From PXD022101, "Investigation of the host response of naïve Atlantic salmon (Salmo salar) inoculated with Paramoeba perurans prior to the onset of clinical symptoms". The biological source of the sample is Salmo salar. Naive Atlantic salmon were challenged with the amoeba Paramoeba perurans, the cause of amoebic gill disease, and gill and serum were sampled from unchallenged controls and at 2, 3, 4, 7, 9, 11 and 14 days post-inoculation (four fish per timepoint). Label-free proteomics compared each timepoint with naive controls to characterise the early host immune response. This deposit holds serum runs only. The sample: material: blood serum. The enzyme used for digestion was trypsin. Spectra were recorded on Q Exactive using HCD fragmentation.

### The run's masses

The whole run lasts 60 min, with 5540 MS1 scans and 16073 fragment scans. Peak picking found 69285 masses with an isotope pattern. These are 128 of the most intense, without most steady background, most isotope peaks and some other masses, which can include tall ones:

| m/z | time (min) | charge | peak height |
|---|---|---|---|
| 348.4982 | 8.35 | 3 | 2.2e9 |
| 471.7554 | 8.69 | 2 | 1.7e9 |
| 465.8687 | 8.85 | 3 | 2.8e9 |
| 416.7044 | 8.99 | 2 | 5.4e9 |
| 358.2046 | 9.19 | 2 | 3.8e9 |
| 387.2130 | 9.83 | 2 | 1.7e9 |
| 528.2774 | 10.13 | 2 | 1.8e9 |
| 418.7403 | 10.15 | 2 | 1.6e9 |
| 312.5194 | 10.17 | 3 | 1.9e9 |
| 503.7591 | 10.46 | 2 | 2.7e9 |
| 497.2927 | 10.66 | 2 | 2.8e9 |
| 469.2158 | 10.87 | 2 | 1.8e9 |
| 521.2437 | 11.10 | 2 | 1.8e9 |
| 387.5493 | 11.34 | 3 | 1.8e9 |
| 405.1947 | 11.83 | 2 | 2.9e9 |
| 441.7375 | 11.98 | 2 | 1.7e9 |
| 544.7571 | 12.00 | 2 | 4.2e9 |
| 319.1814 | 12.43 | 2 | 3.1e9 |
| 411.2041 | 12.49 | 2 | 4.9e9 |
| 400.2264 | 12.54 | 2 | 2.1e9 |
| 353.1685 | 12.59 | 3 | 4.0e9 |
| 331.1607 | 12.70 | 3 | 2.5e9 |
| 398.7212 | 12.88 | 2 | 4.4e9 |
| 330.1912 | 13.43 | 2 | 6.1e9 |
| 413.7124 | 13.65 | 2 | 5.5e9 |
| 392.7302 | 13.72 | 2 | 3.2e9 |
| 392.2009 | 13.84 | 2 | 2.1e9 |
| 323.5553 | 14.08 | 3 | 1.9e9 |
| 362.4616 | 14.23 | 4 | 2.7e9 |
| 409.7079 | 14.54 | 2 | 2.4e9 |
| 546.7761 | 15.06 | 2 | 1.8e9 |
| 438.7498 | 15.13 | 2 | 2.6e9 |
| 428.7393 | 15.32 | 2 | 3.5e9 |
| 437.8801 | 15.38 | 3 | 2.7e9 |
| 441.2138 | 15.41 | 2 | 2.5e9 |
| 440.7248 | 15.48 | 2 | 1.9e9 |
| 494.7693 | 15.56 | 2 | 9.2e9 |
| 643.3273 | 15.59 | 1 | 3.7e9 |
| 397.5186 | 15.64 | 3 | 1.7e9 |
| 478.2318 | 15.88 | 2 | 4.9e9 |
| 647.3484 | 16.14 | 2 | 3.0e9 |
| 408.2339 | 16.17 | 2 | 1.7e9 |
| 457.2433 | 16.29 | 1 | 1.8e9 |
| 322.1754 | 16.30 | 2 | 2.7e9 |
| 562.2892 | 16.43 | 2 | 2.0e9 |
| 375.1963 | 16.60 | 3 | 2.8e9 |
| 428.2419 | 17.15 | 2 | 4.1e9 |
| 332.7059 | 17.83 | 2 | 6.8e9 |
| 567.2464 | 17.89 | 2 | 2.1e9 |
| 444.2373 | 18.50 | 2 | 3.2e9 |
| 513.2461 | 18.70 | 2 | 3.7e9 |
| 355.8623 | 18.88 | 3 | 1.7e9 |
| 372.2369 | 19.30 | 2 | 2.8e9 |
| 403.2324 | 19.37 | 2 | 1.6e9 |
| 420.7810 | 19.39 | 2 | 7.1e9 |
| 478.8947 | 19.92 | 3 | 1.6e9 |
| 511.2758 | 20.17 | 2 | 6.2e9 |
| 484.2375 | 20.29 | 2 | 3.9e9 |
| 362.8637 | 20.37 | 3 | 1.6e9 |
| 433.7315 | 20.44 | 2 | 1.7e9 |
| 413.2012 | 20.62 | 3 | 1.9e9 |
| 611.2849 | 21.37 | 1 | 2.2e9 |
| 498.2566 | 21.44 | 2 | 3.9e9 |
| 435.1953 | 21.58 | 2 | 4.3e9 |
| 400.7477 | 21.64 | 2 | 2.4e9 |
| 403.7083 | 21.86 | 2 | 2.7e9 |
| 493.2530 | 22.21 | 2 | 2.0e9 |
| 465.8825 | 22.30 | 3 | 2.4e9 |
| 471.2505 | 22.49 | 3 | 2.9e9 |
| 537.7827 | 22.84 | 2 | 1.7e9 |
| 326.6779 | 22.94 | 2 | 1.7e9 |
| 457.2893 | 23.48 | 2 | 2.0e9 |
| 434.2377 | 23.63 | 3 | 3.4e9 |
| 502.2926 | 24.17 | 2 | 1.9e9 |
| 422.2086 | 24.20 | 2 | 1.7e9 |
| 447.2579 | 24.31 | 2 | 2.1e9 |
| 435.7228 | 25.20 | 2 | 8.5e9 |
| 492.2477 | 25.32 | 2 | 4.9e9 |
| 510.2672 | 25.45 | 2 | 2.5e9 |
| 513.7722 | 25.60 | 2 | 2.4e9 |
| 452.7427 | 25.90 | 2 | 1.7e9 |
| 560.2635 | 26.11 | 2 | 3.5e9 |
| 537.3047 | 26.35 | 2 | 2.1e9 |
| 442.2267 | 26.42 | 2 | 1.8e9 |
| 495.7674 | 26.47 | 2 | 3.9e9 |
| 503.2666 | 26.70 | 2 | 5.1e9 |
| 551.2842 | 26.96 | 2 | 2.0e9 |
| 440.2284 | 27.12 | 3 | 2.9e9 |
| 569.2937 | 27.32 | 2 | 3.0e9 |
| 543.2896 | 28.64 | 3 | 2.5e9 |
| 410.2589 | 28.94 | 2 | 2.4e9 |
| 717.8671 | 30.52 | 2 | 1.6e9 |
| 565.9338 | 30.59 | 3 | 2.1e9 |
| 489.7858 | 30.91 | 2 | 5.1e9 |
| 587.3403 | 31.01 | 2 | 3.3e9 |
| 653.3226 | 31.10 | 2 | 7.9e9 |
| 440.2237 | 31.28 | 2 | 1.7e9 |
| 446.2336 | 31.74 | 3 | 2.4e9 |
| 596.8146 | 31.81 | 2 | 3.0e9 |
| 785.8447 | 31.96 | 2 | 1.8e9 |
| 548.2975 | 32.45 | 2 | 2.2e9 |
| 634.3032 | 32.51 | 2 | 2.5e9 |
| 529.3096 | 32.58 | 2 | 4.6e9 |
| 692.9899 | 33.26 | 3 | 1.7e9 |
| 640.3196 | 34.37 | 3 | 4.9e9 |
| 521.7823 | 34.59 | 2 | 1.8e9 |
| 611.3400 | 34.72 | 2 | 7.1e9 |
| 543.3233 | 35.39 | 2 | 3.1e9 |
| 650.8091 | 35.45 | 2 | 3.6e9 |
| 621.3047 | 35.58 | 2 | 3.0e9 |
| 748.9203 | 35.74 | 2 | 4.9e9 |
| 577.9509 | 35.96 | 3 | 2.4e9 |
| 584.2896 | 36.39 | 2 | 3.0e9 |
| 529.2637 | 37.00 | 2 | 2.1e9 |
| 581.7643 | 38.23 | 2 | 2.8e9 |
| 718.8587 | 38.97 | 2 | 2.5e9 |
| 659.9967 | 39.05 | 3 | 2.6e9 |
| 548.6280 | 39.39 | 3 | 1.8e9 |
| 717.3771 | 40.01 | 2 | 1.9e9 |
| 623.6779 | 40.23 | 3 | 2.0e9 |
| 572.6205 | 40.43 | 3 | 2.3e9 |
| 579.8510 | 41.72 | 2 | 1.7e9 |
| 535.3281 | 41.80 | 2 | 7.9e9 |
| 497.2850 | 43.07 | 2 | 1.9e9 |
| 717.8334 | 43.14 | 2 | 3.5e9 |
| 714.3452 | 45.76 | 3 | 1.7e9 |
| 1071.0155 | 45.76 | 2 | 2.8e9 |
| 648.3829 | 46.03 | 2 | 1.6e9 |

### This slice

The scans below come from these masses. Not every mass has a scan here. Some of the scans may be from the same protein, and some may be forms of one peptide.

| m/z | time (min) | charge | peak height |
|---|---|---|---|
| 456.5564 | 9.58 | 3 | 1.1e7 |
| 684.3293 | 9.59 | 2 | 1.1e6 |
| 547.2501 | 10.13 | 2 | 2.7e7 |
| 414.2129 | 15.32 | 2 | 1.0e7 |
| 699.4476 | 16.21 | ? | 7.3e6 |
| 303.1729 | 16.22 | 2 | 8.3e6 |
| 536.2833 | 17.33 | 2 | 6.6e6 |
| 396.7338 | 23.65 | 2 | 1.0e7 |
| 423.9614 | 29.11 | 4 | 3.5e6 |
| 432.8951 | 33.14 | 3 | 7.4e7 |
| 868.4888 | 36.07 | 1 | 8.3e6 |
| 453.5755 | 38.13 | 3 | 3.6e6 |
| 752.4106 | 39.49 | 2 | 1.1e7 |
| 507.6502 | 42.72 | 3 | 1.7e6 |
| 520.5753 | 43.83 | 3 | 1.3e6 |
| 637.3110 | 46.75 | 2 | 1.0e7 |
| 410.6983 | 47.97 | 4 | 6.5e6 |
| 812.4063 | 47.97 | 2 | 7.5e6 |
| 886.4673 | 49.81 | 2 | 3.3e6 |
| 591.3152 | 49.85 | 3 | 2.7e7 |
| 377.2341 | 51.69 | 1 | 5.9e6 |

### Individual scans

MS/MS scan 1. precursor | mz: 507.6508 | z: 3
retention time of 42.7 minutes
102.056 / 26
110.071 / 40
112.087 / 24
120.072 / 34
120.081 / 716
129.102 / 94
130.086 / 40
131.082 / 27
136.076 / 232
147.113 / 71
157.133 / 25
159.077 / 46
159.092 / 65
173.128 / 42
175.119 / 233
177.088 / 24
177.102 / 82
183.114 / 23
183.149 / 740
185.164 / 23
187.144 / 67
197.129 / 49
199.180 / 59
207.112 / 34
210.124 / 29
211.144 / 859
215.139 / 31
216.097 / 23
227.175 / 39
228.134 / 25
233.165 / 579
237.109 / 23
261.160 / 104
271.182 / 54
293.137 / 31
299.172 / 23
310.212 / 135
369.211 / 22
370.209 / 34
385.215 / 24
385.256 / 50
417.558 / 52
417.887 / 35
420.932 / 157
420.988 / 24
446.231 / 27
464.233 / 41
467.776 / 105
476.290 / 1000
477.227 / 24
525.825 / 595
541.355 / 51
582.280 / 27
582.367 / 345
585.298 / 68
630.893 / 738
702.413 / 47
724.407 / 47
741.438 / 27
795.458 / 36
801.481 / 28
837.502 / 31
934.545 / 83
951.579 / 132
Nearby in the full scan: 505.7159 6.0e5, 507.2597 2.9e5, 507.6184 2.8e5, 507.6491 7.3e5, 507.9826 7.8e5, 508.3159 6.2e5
Marked peaks: 175.119 y1 | 385.256 y3 | 541.355 y4 | 271.182 y4^2+ | 741.438 y6 | 951.579 y8 | 476.290 y8^2+ | 525.825 y9^2+ | 582.367 y10^2+ | 630.893 y11^2+ | 420.932 y11^3+ | 261.160 b2 | 724.407 y6-17 | 837.502 y7-17 | 934.545 y8-17 | 467.776 y8-17^2+ | 233.165 a2 | 183.149 int(IP-28) | 197.129 int(VP) | 211.144 int(IP) | 310.212 int(PLV) | 102.056 imm. E | 112.087 imm. R-17 | 120.081 imm. F
Candidate: FIPLVPLAERPIR
Confidence: 0.99
From: Contactin-1a (LOC106561641, A0A1S3KRP3)

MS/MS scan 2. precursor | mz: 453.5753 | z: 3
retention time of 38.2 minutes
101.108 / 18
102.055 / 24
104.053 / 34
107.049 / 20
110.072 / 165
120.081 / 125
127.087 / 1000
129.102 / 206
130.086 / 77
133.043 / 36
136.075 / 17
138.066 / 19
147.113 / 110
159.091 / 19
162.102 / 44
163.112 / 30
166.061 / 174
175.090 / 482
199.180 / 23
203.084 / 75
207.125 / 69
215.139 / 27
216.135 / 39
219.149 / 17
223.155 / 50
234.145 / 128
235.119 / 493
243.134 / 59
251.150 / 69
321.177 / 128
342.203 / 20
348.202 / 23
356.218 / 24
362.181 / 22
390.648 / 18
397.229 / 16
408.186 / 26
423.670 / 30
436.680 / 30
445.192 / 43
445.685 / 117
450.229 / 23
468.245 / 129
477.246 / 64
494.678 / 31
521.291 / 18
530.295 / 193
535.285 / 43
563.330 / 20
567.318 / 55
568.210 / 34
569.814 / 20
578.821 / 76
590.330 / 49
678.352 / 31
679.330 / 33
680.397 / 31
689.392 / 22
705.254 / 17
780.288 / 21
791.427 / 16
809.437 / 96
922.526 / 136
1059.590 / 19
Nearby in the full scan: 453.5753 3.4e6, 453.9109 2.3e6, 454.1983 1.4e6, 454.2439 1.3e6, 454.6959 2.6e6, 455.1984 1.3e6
Marked peaks: 147.113 y1 | 234.145 y2 | 321.177 y3 | 468.245 y4 | 567.318 y5 | 680.397 y6 | 809.437 y7 | 922.526 y8 | 1059.590 y9 | 530.295 y9^2+ | 578.821 y10^2+ | 203.084 b2 | 679.330 b6 | 129.102 y1-18 | 130.086 y1-17 | 216.135 y2-18 | 450.229 y4-18 | 791.427 y7-18 | 521.291 y9-18^2+ | 569.814 y10-18^2+ | 175.090 a2 | 207.125 int(PH-28) | 215.139 int(LE-28) | 223.155 int(HL-28) | 235.119 int(PH) | 243.134 int(LE) | 251.150 int(HL) | 342.203 int(EIV) | 348.202 int(PHL) | 356.218 int(LEI) | 477.246 int(PHLE) | 590.330 int(PHLEI) | 101.108 imm. K | 102.055 imm. E | 104.053 imm. M | 110.072 imm. H | 120.081 imm. F
Candidate: AMPHLEIVFSSK
Confidence: 0.99
From: a variant or close relative of Phosphatidylcholine-sterol acyltransferase (lcat, A0A1S3KMB6)

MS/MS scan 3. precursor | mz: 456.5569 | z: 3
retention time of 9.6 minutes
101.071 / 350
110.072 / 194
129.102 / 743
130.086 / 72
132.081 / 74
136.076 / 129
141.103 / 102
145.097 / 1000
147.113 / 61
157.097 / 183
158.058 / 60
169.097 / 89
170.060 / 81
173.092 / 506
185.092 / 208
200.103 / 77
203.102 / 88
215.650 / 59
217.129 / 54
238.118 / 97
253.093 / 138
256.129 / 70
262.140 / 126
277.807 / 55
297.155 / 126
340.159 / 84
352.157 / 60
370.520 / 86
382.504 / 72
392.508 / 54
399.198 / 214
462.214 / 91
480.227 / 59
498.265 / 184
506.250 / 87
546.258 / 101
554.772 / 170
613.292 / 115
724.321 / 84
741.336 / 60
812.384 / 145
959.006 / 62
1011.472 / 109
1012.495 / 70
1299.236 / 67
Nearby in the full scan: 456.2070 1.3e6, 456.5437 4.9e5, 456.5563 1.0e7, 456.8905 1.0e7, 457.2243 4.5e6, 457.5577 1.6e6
Marked peaks: 147.113 y1 | 262.140 y2 | 399.198 y3 | 200.103 y3^2+ | 498.265 y4 | 613.292 y5 | 812.384 y7 | 1011.472 y9 | 506.250 y9^2+ | 554.772 y10^2+ | 173.092 b2 | 129.102 y1-18 | 130.086 y1-17 | 724.321 y6-17 | 462.214 y8-17^2+ | 546.258 y10-17^2+ | 145.097 a2 | 141.103 int(PA-28) | 157.097 int(SP-28) | 169.097 int(PA) | 185.092 int(SP) | 238.118 int(ASP-18) | 253.093 int(HD) | 256.129 int(ASP) | 297.155 int(PAQ) | 101.071 imm. Q | 110.072 imm. H
Candidate: TASPAQAQDVHDK
Confidence: 0.99
From: Triosephosphate isomerase (LOC106583351, A0A1S3P5Q0)

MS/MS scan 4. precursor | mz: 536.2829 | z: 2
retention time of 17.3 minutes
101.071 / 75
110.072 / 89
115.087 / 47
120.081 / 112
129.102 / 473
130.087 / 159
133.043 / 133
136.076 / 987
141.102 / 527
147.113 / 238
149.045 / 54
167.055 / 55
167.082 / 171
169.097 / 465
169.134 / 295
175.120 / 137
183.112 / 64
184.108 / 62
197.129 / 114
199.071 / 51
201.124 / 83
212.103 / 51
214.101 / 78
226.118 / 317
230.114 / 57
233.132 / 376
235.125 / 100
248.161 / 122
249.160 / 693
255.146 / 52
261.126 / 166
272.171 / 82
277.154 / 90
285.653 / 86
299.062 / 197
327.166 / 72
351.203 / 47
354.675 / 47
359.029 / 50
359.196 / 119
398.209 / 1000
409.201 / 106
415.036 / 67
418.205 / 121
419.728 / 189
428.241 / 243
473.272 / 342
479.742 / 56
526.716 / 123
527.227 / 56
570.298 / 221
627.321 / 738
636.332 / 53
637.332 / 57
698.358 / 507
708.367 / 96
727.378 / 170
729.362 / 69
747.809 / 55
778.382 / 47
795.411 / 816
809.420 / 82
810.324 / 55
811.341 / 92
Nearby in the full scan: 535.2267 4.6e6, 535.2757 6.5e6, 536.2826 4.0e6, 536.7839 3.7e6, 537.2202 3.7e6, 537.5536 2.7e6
Marked peaks: 175.120 y1 | 272.171 y2 | 570.298 y5 | 285.653 y5^2+ | 627.321 y6 | 698.358 y7 | 795.411 y8 | 398.209 y8^2+ | 479.742 y9^2+ | 277.154 b2 | 255.146 y2-17 | 778.382 y8-17 | 249.160 a2 | 141.102 int(PA-28) | 169.097 int(PA) | 184.108 int(PN-28) | 212.103 int(PN) | 226.118 int(PAG) | 136.076 imm. Y
Candidate: IYPAGPNSPR
Confidence: 0.99
From: Microfibril-associated glycoprotein 4 (LOC106596262, A0ABM3EG48)

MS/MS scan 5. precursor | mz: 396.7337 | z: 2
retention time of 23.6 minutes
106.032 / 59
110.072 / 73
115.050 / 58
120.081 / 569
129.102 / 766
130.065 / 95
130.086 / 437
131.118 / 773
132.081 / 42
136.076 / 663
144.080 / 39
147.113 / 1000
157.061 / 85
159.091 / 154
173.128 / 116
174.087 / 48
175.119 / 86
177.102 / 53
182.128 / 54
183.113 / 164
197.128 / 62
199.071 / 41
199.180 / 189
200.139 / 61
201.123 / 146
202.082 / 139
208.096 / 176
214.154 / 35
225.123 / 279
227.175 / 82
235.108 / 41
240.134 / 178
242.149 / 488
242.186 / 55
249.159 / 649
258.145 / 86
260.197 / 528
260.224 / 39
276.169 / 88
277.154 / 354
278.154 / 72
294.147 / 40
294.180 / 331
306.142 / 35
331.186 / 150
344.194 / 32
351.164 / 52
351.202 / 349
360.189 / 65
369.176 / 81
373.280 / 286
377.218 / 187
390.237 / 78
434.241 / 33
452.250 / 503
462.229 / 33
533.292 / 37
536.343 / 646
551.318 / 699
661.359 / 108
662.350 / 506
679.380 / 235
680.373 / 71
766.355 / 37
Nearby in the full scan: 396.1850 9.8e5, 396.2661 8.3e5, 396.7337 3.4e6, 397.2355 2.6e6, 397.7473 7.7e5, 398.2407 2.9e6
Marked peaks: 147.113 y1 | 294.180 y2 | 351.202 y3 | 452.250 y4 | 551.318 y5 | 679.380 y6 | 242.149 b2 | 129.102 y1-18 | 130.086 y1-17 | 276.169 y2-18 | 277.154 y2-17 | 434.241 y4-18 | 662.350 y6-17 | 331.186 y6-18^2+ | 225.123 b2-17 | 214.154 a2 | 173.128 int(VT-28) | 183.113 int(VT-18) | 201.123 int(VT) | 240.134 int(VTG-18) | 258.145 int(VTG) | 306.142 int(TGF) | 120.081 imm. F
Candidate: LQVTGFK
Confidence: 0.99
From: Microfibril-associated glycoprotein 4 (LOC106596262, A0ABM3EG48)

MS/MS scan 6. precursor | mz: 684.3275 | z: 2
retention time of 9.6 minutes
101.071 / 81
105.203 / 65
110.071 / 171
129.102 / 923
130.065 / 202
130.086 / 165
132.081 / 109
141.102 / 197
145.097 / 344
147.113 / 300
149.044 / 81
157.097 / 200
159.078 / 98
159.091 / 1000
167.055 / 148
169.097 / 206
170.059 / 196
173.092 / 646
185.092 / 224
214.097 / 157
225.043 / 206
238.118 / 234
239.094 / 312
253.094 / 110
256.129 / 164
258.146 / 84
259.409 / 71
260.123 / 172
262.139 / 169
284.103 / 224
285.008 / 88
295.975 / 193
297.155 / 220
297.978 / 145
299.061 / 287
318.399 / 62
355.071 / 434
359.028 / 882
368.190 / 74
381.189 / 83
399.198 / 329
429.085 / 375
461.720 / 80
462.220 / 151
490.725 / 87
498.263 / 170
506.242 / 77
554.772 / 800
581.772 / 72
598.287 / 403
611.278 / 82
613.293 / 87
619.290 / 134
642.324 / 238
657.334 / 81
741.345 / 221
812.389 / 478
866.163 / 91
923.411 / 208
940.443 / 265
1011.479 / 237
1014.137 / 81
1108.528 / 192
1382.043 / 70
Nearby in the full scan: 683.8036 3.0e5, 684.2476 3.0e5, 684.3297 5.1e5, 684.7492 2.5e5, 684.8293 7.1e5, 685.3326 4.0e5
Same neutral mass as scan 3, in a different charge state and at about the same time. Shared peaks include that scan's y2, y3, y4, y5, y7, y9, y9^2+ and y10^2+.
Marked peaks: 147.113 y1 | 262.139 y2 | 399.198 y3 | 498.263 y4 | 613.293 y5 | 741.345 y6 | 812.389 y7 | 940.443 y8 | 1011.479 y9 | 506.242 y9^2+ | 1108.528 y10 | 554.772 y10^2+ | 598.287 y11^2+ | 173.092 b2 | 260.123 b3 | 611.278 b12^2+ | 129.102 y1-18 | 130.086 y1-17 | 381.189 y3-18 | 923.411 y8-17 | 461.720 y8-18^2+ | 462.220 y8-17^2+ | 145.097 a2 | 238.118 int(ASP-18) | 256.129 int(ASP) | 297.155 int(PAQ) | 368.190 int(PAQA) | 101.071 imm. Q | 110.071 imm. H
Candidate: TASPAQAQDVHDK
Confidence: 0.99
From: Triosephosphate isomerase (LOC106583351, A0A1S3P5Q0)

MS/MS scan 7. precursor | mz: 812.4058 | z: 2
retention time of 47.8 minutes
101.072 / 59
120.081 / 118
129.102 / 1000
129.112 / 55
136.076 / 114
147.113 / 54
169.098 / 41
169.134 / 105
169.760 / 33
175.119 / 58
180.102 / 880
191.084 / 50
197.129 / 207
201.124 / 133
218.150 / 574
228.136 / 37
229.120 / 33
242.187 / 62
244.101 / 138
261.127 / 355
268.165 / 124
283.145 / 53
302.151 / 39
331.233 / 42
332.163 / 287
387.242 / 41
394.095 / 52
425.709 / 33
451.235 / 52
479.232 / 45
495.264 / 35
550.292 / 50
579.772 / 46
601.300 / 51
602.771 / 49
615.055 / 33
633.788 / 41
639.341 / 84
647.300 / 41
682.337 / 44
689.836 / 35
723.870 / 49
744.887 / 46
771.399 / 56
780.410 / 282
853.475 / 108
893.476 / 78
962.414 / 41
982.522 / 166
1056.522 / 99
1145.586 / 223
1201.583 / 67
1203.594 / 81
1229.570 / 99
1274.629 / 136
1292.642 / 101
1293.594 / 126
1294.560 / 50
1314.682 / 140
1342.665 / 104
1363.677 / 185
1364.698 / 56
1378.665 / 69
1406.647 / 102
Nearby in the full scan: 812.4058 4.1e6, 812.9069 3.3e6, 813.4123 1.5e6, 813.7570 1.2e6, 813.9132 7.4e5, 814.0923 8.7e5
Marked peaks: no assignments
Candidate: no confident match

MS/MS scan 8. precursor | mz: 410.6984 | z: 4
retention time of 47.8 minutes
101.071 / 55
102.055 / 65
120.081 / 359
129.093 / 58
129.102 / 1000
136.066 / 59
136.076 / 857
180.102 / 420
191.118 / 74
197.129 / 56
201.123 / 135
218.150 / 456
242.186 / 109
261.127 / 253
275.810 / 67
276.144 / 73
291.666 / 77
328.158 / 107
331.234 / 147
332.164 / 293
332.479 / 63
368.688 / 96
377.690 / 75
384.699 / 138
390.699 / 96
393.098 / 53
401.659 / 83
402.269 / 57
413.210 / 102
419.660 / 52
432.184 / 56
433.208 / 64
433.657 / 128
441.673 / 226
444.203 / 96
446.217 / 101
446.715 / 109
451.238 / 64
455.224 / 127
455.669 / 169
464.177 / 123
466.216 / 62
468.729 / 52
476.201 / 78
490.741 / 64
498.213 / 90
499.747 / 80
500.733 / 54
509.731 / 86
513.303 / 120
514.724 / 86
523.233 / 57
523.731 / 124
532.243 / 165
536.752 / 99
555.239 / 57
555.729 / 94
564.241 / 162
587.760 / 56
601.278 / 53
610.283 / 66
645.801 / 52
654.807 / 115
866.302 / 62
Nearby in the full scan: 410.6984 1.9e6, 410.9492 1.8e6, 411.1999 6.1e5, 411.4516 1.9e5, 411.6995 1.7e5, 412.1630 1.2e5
Marked peaks: no assignments
Candidate: unassigned

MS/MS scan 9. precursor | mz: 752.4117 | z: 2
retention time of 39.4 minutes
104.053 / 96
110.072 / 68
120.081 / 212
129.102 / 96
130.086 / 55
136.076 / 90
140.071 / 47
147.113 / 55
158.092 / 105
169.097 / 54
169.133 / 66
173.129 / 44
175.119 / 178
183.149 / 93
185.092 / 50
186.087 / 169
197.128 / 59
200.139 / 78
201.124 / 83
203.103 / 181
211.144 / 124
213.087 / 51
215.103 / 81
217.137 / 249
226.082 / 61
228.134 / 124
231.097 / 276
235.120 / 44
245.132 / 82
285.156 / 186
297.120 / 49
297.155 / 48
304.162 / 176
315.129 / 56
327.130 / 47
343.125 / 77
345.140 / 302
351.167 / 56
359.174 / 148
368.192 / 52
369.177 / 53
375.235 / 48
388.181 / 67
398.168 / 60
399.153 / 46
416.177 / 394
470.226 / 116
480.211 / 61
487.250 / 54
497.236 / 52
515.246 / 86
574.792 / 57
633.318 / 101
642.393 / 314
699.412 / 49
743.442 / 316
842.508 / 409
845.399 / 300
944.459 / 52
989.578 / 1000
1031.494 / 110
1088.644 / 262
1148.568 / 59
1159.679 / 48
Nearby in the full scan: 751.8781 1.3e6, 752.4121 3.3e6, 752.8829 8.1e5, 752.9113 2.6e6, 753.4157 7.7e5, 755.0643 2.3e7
Marked peaks: 175.119 y1 | 375.235 y3 | 642.393 y6 | 743.442 y7 | 842.508 y8 | 989.578 y9 | 1088.644 y10 | 1159.679 y11 | 231.097 b2 | 345.140 b3 | 416.177 b4 | 515.246 b5 | 158.092 y1-17 | 213.087 b2-18 | 327.130 b3-18 | 398.168 b4-18 | 399.153 b4-17 | 497.236 b5-18 | 845.399 b8-17 | 203.103 a2 | 388.181 a4 | 487.250 a5 | 169.097 int(PA) | 173.129 int(VT-28) | 186.087 int(NA) | 201.124 int(VT) | 285.156 int(NAV) | 297.120 int(ENA-18) | 315.129 int(ENA) | 120.081 imm. F
Candidate: TENAVFVTPAVLSR
Confidence: 0.99
From: Complement C1q-like protein 2 (LOC106568124, A0A1S3LRM2)

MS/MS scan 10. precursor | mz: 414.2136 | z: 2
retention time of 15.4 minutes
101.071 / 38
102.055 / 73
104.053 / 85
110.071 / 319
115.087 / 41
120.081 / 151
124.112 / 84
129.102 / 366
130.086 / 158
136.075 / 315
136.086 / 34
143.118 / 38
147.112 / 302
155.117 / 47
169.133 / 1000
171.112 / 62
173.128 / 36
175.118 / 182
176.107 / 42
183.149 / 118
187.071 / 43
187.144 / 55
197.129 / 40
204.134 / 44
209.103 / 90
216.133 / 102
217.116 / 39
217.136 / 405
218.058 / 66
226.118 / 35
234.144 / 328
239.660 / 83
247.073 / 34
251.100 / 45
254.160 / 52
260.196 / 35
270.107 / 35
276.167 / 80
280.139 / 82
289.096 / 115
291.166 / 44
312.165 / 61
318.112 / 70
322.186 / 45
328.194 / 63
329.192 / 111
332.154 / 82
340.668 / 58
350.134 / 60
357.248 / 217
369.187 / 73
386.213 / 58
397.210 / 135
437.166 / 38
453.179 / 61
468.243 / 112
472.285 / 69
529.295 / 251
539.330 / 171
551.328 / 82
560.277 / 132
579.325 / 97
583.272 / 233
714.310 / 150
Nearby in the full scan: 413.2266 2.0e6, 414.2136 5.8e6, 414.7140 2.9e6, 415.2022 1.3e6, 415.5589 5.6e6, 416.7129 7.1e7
Marked peaks: 175.118 y1 | 329.192 y3 | 539.330 y5 | 218.058 b2 | 289.096 b3 | 312.165 y3-17
Candidate: C(cam)GAPIPGR
Confidence: 0.55
Alternative assignments: LMNAYSK as its M+1 isotope, 0.25
The evidence is split between these peptides.
From: Fibrillin-1 isoform X1 (LOC106593245, A0ABM3E140), if the peptide is right

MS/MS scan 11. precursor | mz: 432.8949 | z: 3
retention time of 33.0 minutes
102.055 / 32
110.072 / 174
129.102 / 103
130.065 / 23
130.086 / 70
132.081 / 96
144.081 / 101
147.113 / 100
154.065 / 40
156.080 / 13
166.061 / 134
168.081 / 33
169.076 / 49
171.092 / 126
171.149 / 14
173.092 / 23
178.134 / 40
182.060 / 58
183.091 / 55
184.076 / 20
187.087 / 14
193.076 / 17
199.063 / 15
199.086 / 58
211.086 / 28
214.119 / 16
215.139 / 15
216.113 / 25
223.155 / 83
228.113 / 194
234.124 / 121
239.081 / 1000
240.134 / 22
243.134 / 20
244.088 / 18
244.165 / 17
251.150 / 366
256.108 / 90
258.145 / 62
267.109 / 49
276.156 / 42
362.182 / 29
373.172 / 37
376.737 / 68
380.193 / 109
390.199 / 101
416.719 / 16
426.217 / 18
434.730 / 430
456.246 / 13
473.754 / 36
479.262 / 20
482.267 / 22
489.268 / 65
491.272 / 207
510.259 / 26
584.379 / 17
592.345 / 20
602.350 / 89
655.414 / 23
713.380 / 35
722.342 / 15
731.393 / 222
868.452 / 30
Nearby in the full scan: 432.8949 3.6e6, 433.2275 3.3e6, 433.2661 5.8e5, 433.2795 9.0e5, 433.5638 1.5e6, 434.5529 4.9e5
Marked peaks: no assignments
Candidate: unassigned

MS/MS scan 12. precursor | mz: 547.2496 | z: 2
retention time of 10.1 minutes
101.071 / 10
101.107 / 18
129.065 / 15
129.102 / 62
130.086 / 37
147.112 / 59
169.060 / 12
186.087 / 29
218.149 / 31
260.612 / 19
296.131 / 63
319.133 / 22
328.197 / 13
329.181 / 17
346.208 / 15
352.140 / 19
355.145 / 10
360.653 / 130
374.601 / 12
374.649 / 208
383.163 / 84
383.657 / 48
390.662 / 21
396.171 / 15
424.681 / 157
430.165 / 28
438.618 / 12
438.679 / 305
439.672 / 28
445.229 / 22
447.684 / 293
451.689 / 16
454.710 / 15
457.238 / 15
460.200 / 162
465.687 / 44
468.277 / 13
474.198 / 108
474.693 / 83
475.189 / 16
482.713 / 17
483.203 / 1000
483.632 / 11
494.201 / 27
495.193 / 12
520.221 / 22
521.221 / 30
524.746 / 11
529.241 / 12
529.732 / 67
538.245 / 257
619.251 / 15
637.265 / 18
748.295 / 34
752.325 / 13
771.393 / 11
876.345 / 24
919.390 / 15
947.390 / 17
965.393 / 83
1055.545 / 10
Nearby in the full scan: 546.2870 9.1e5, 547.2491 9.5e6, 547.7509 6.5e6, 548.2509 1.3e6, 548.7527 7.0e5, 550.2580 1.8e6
Marked peaks: 147.112 y1 | 218.149 y2 | 346.208 y3 | 752.325 y7 | 454.710 y9^2+ | 186.087 b2 | 748.295 b8 | 876.345 b9 | 947.390 b10 | 129.102 y1-18 | 130.086 y1-17 | 328.197 y3-18 | 329.181 y3-17 | 495.193 y4-18 | 637.265 y6-18 | 319.133 y6-18^2+ | 396.171 y8-18^2+ | 169.060 b2-17 | 919.390 a10 | 538.245 precursor-18^2+ | 101.071 imm. Q | 101.107 imm. K
Candidate: GQVGPAAEQAK with a calcium ion in place of two protons (+37.947 Da); the site is not settled
Confidence: 0.65
From: Apolipoprotein A-I (APOA1, B5XBH3), if the peptide is right

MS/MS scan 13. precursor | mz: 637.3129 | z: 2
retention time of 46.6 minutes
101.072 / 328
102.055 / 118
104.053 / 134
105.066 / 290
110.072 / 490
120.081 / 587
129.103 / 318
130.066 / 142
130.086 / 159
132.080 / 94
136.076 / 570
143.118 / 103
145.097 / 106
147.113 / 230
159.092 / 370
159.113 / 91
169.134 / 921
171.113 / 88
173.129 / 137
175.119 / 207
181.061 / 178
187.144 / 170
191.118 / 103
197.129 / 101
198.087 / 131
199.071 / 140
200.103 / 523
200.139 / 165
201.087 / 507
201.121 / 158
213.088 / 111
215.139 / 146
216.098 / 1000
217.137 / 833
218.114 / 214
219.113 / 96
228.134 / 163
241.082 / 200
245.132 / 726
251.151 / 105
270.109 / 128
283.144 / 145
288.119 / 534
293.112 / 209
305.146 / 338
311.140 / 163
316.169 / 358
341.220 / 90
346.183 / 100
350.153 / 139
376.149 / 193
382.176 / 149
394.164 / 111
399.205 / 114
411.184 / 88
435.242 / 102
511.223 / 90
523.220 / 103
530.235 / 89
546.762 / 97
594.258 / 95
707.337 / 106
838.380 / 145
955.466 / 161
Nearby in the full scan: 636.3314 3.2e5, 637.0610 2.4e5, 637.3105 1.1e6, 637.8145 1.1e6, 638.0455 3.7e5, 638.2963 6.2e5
Marked peaks: 218.114 y2 | 305.146 y3 | 245.132 b2 | 316.169 b3 | 200.103 y2-18 | 201.087 y2-17 | 288.119 y3-17 | 838.380 b7-18 | 217.137 a2 | 350.153 int(MAF) | 376.149 int(YET-18) | 382.176 int(AFY) | 394.164 int(YET) | 101.072 imm. Q | 102.055 imm. E | 104.053 imm. M | 120.081 imm. F | 136.076 imm. Y
Candidate: LMAFYETISQA
Confidence: 0.55
From: Apolipoprotein A-I (APOA1, B5XBH3), if the peptide is right

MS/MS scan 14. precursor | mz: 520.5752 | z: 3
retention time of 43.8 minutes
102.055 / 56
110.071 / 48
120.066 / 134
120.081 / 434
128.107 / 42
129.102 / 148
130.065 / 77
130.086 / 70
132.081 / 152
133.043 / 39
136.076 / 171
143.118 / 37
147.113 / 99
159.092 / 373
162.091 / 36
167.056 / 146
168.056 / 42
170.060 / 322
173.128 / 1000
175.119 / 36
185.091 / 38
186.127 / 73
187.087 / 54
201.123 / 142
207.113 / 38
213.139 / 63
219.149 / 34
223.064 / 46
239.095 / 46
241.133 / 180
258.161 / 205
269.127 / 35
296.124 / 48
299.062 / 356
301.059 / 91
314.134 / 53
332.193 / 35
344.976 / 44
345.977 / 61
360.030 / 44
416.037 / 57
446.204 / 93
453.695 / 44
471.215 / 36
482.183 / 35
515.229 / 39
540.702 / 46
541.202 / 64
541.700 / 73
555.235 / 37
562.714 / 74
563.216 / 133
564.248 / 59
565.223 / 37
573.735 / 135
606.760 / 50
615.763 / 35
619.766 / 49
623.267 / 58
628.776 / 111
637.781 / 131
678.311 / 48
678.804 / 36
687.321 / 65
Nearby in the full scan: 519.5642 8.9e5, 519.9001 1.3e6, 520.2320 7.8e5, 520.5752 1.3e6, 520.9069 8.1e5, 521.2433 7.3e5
Marked peaks: 147.113 y1 | 332.193 y3 | 471.215 y8^2+ | 564.248 y10^2+ | 637.781 y11^2+ | 687.321 y12^2+ | 129.102 y1-18 | 130.086 y1-17 | 628.776 y11-18^2+ | 678.311 y12-18^2+ | 678.804 y12-17^2+ | 258.161 a2 | 102.055 imm. E | 120.081 imm. F | 159.092 imm. W
Candidate: WVFGETDELIGQK, carrying a potassium ion in place of a proton (+37.956 Da) at an undetermined site
Confidence: 0.60
From: Triosephosphate isomerase (LOC106583351, A0A1S3P5Q0), if the peptide is right

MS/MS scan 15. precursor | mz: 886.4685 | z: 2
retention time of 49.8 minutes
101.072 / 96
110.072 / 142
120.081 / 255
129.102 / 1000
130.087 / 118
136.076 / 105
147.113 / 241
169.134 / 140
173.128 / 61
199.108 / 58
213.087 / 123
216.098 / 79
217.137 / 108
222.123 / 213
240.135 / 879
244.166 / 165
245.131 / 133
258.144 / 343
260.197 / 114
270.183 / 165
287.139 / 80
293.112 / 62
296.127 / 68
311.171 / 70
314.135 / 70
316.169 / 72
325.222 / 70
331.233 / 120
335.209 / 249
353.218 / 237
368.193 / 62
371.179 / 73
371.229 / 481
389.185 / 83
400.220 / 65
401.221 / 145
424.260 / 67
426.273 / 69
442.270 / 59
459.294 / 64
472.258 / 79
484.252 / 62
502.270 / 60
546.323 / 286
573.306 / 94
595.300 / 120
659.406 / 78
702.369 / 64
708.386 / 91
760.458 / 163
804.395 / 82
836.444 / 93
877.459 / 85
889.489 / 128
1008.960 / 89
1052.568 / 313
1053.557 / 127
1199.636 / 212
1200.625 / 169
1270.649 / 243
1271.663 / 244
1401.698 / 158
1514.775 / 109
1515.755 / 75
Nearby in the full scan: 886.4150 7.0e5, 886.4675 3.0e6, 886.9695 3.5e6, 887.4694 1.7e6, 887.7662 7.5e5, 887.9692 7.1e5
Marked peaks: 147.113 y1 | 260.197 y2 | 331.233 y3 | 459.294 y4 | 546.323 y5 | 659.406 y6 | 760.458 y7 | 889.489 y8 | 1052.568 y9 | 1199.636 y10 | 1270.649 y11 | 1401.698 y12 | 1514.775 y13 | 258.144 b2 | 371.229 b3 | 502.270 b4 | 573.306 b5 | 129.102 y1-18 | 130.087 y1-17 | 442.270 y4-17 | 240.135 b2-18 | 353.218 b3-18 | 484.252 b4-18 | 702.369 b6-18 | 877.459 precursor-18^2+ | 216.098 int(SQ) | 217.137 int(LM-28) | 245.131 int(LM) | 293.112 int(YE) | 316.169 int(LMA) | 400.220 int(ISQA) | 101.072 imm. Q | 120.081 imm. F | 136.076 imm. Y | 1271.663 y11 isotope
Candidate: EKLMAFYETISQAIK
Confidence: 0.99
From: Apolipoprotein A-I (APOA1, B5XBH3)

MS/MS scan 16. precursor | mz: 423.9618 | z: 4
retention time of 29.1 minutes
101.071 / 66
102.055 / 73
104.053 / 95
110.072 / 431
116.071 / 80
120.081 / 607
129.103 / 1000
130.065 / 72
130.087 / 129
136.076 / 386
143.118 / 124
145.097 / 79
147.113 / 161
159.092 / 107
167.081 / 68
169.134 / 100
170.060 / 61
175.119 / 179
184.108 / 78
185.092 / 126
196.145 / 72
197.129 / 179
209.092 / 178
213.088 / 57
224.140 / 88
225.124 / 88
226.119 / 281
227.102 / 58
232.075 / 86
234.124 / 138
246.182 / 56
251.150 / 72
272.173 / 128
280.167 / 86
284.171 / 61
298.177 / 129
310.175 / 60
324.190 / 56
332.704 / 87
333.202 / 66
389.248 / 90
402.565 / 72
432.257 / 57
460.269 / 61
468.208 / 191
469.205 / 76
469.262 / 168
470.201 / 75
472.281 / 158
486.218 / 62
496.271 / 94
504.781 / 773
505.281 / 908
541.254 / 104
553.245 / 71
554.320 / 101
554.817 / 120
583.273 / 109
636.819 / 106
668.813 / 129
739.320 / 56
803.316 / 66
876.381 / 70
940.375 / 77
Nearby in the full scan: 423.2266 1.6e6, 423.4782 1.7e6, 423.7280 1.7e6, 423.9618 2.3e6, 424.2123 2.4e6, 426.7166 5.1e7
Marked peaks: 147.113 y1 | 310.175 y2 | 470.201 y3 | 803.316 y5 | 940.375 y6 | 668.813 y10^2+ | 129.103 y1-18 | 130.087 y1-17 | 553.245 y4-64 | 739.320 y5-64 | 876.381 y6-64 | 104.053 imm. M | 110.072 imm. H | 136.076 imm. Y | 159.092 imm. W
Candidate: IDKPSLVHWM(ox)C(cam)YK
Confidence: 0.99
From: Phosphatidylcholine-sterol acyltransferase (lcat, A0A1S3KMB6)

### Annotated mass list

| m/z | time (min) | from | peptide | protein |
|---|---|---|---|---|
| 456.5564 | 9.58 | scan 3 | TASPAQAQDVHDK | Triosephosphate isomerase (A0A1S3P5Q0) |
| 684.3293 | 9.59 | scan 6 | TASPAQAQDVHDK | Triosephosphate isomerase (A0A1S3P5Q0) |
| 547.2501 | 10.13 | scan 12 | GQVGPAAEQAK with a calcium ion in place of two protons (+37.947 Da) (unlocalised) (uncertain) | APOA1, if the peptide is right |
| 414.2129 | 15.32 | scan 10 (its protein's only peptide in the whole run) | C(cam)GAPIPGR (uncertain) | Fibrillin-1 isoform X1 (A0ABM3E140), if the peptide is right (rests on one peptide) |
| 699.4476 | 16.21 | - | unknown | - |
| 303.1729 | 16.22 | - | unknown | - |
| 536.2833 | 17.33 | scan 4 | IYPAGPNSPR | Microfibril-associated glycoprotein 4 (A0ABM3EG48) |
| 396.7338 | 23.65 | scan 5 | LQVTGFK | Microfibril-associated glycoprotein 4 (A0ABM3EG48) |
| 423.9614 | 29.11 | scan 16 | IDKPSLVHWM(ox)C(cam)YK | lcat |
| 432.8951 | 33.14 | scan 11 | unknown | - |
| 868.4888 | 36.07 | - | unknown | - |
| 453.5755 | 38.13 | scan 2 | AMPHLEIVFSSK | a variant or close relative of lcat |
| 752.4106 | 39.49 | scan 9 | TENAVFVTPAVLSR | Complement C1q-like protein 2 (A0A1S3LRM2) |
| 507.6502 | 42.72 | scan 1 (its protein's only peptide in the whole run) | FIPLVPLAERPIR | Contactin-1a (A0A1S3KRP3) (rests on one peptide) |
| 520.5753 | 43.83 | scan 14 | WVFGETDELIGQK and a potassium ion in place of a proton (+37.956 Da), position not fixed by the fragments (uncertain) | Triosephosphate isomerase (A0A1S3P5Q0), if the peptide is right |
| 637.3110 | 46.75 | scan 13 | LMAFYETISQA (uncertain) | APOA1, if the peptide is right |
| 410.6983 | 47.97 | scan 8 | unknown | - |
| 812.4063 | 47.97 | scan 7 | unknown | - |
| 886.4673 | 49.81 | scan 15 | EKLMAFYETISQAIK | APOA1 |
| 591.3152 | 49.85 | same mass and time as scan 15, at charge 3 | EKLMAFYETISQAIK | APOA1 |
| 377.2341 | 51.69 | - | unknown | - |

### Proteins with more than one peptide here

- Scans 2 and 16: 2 peptides of Phosphatidylcholine-sterol acyltransferase (lcat, A0A1S3KMB6) or of its close relatives.
- Scans 4 and 5: 2 peptides of Microfibril-associated glycoprotein 4 (LOC106596262, A0ABM3EG48). These scans cover residues 23-32 and 129-135 of its 225 residues.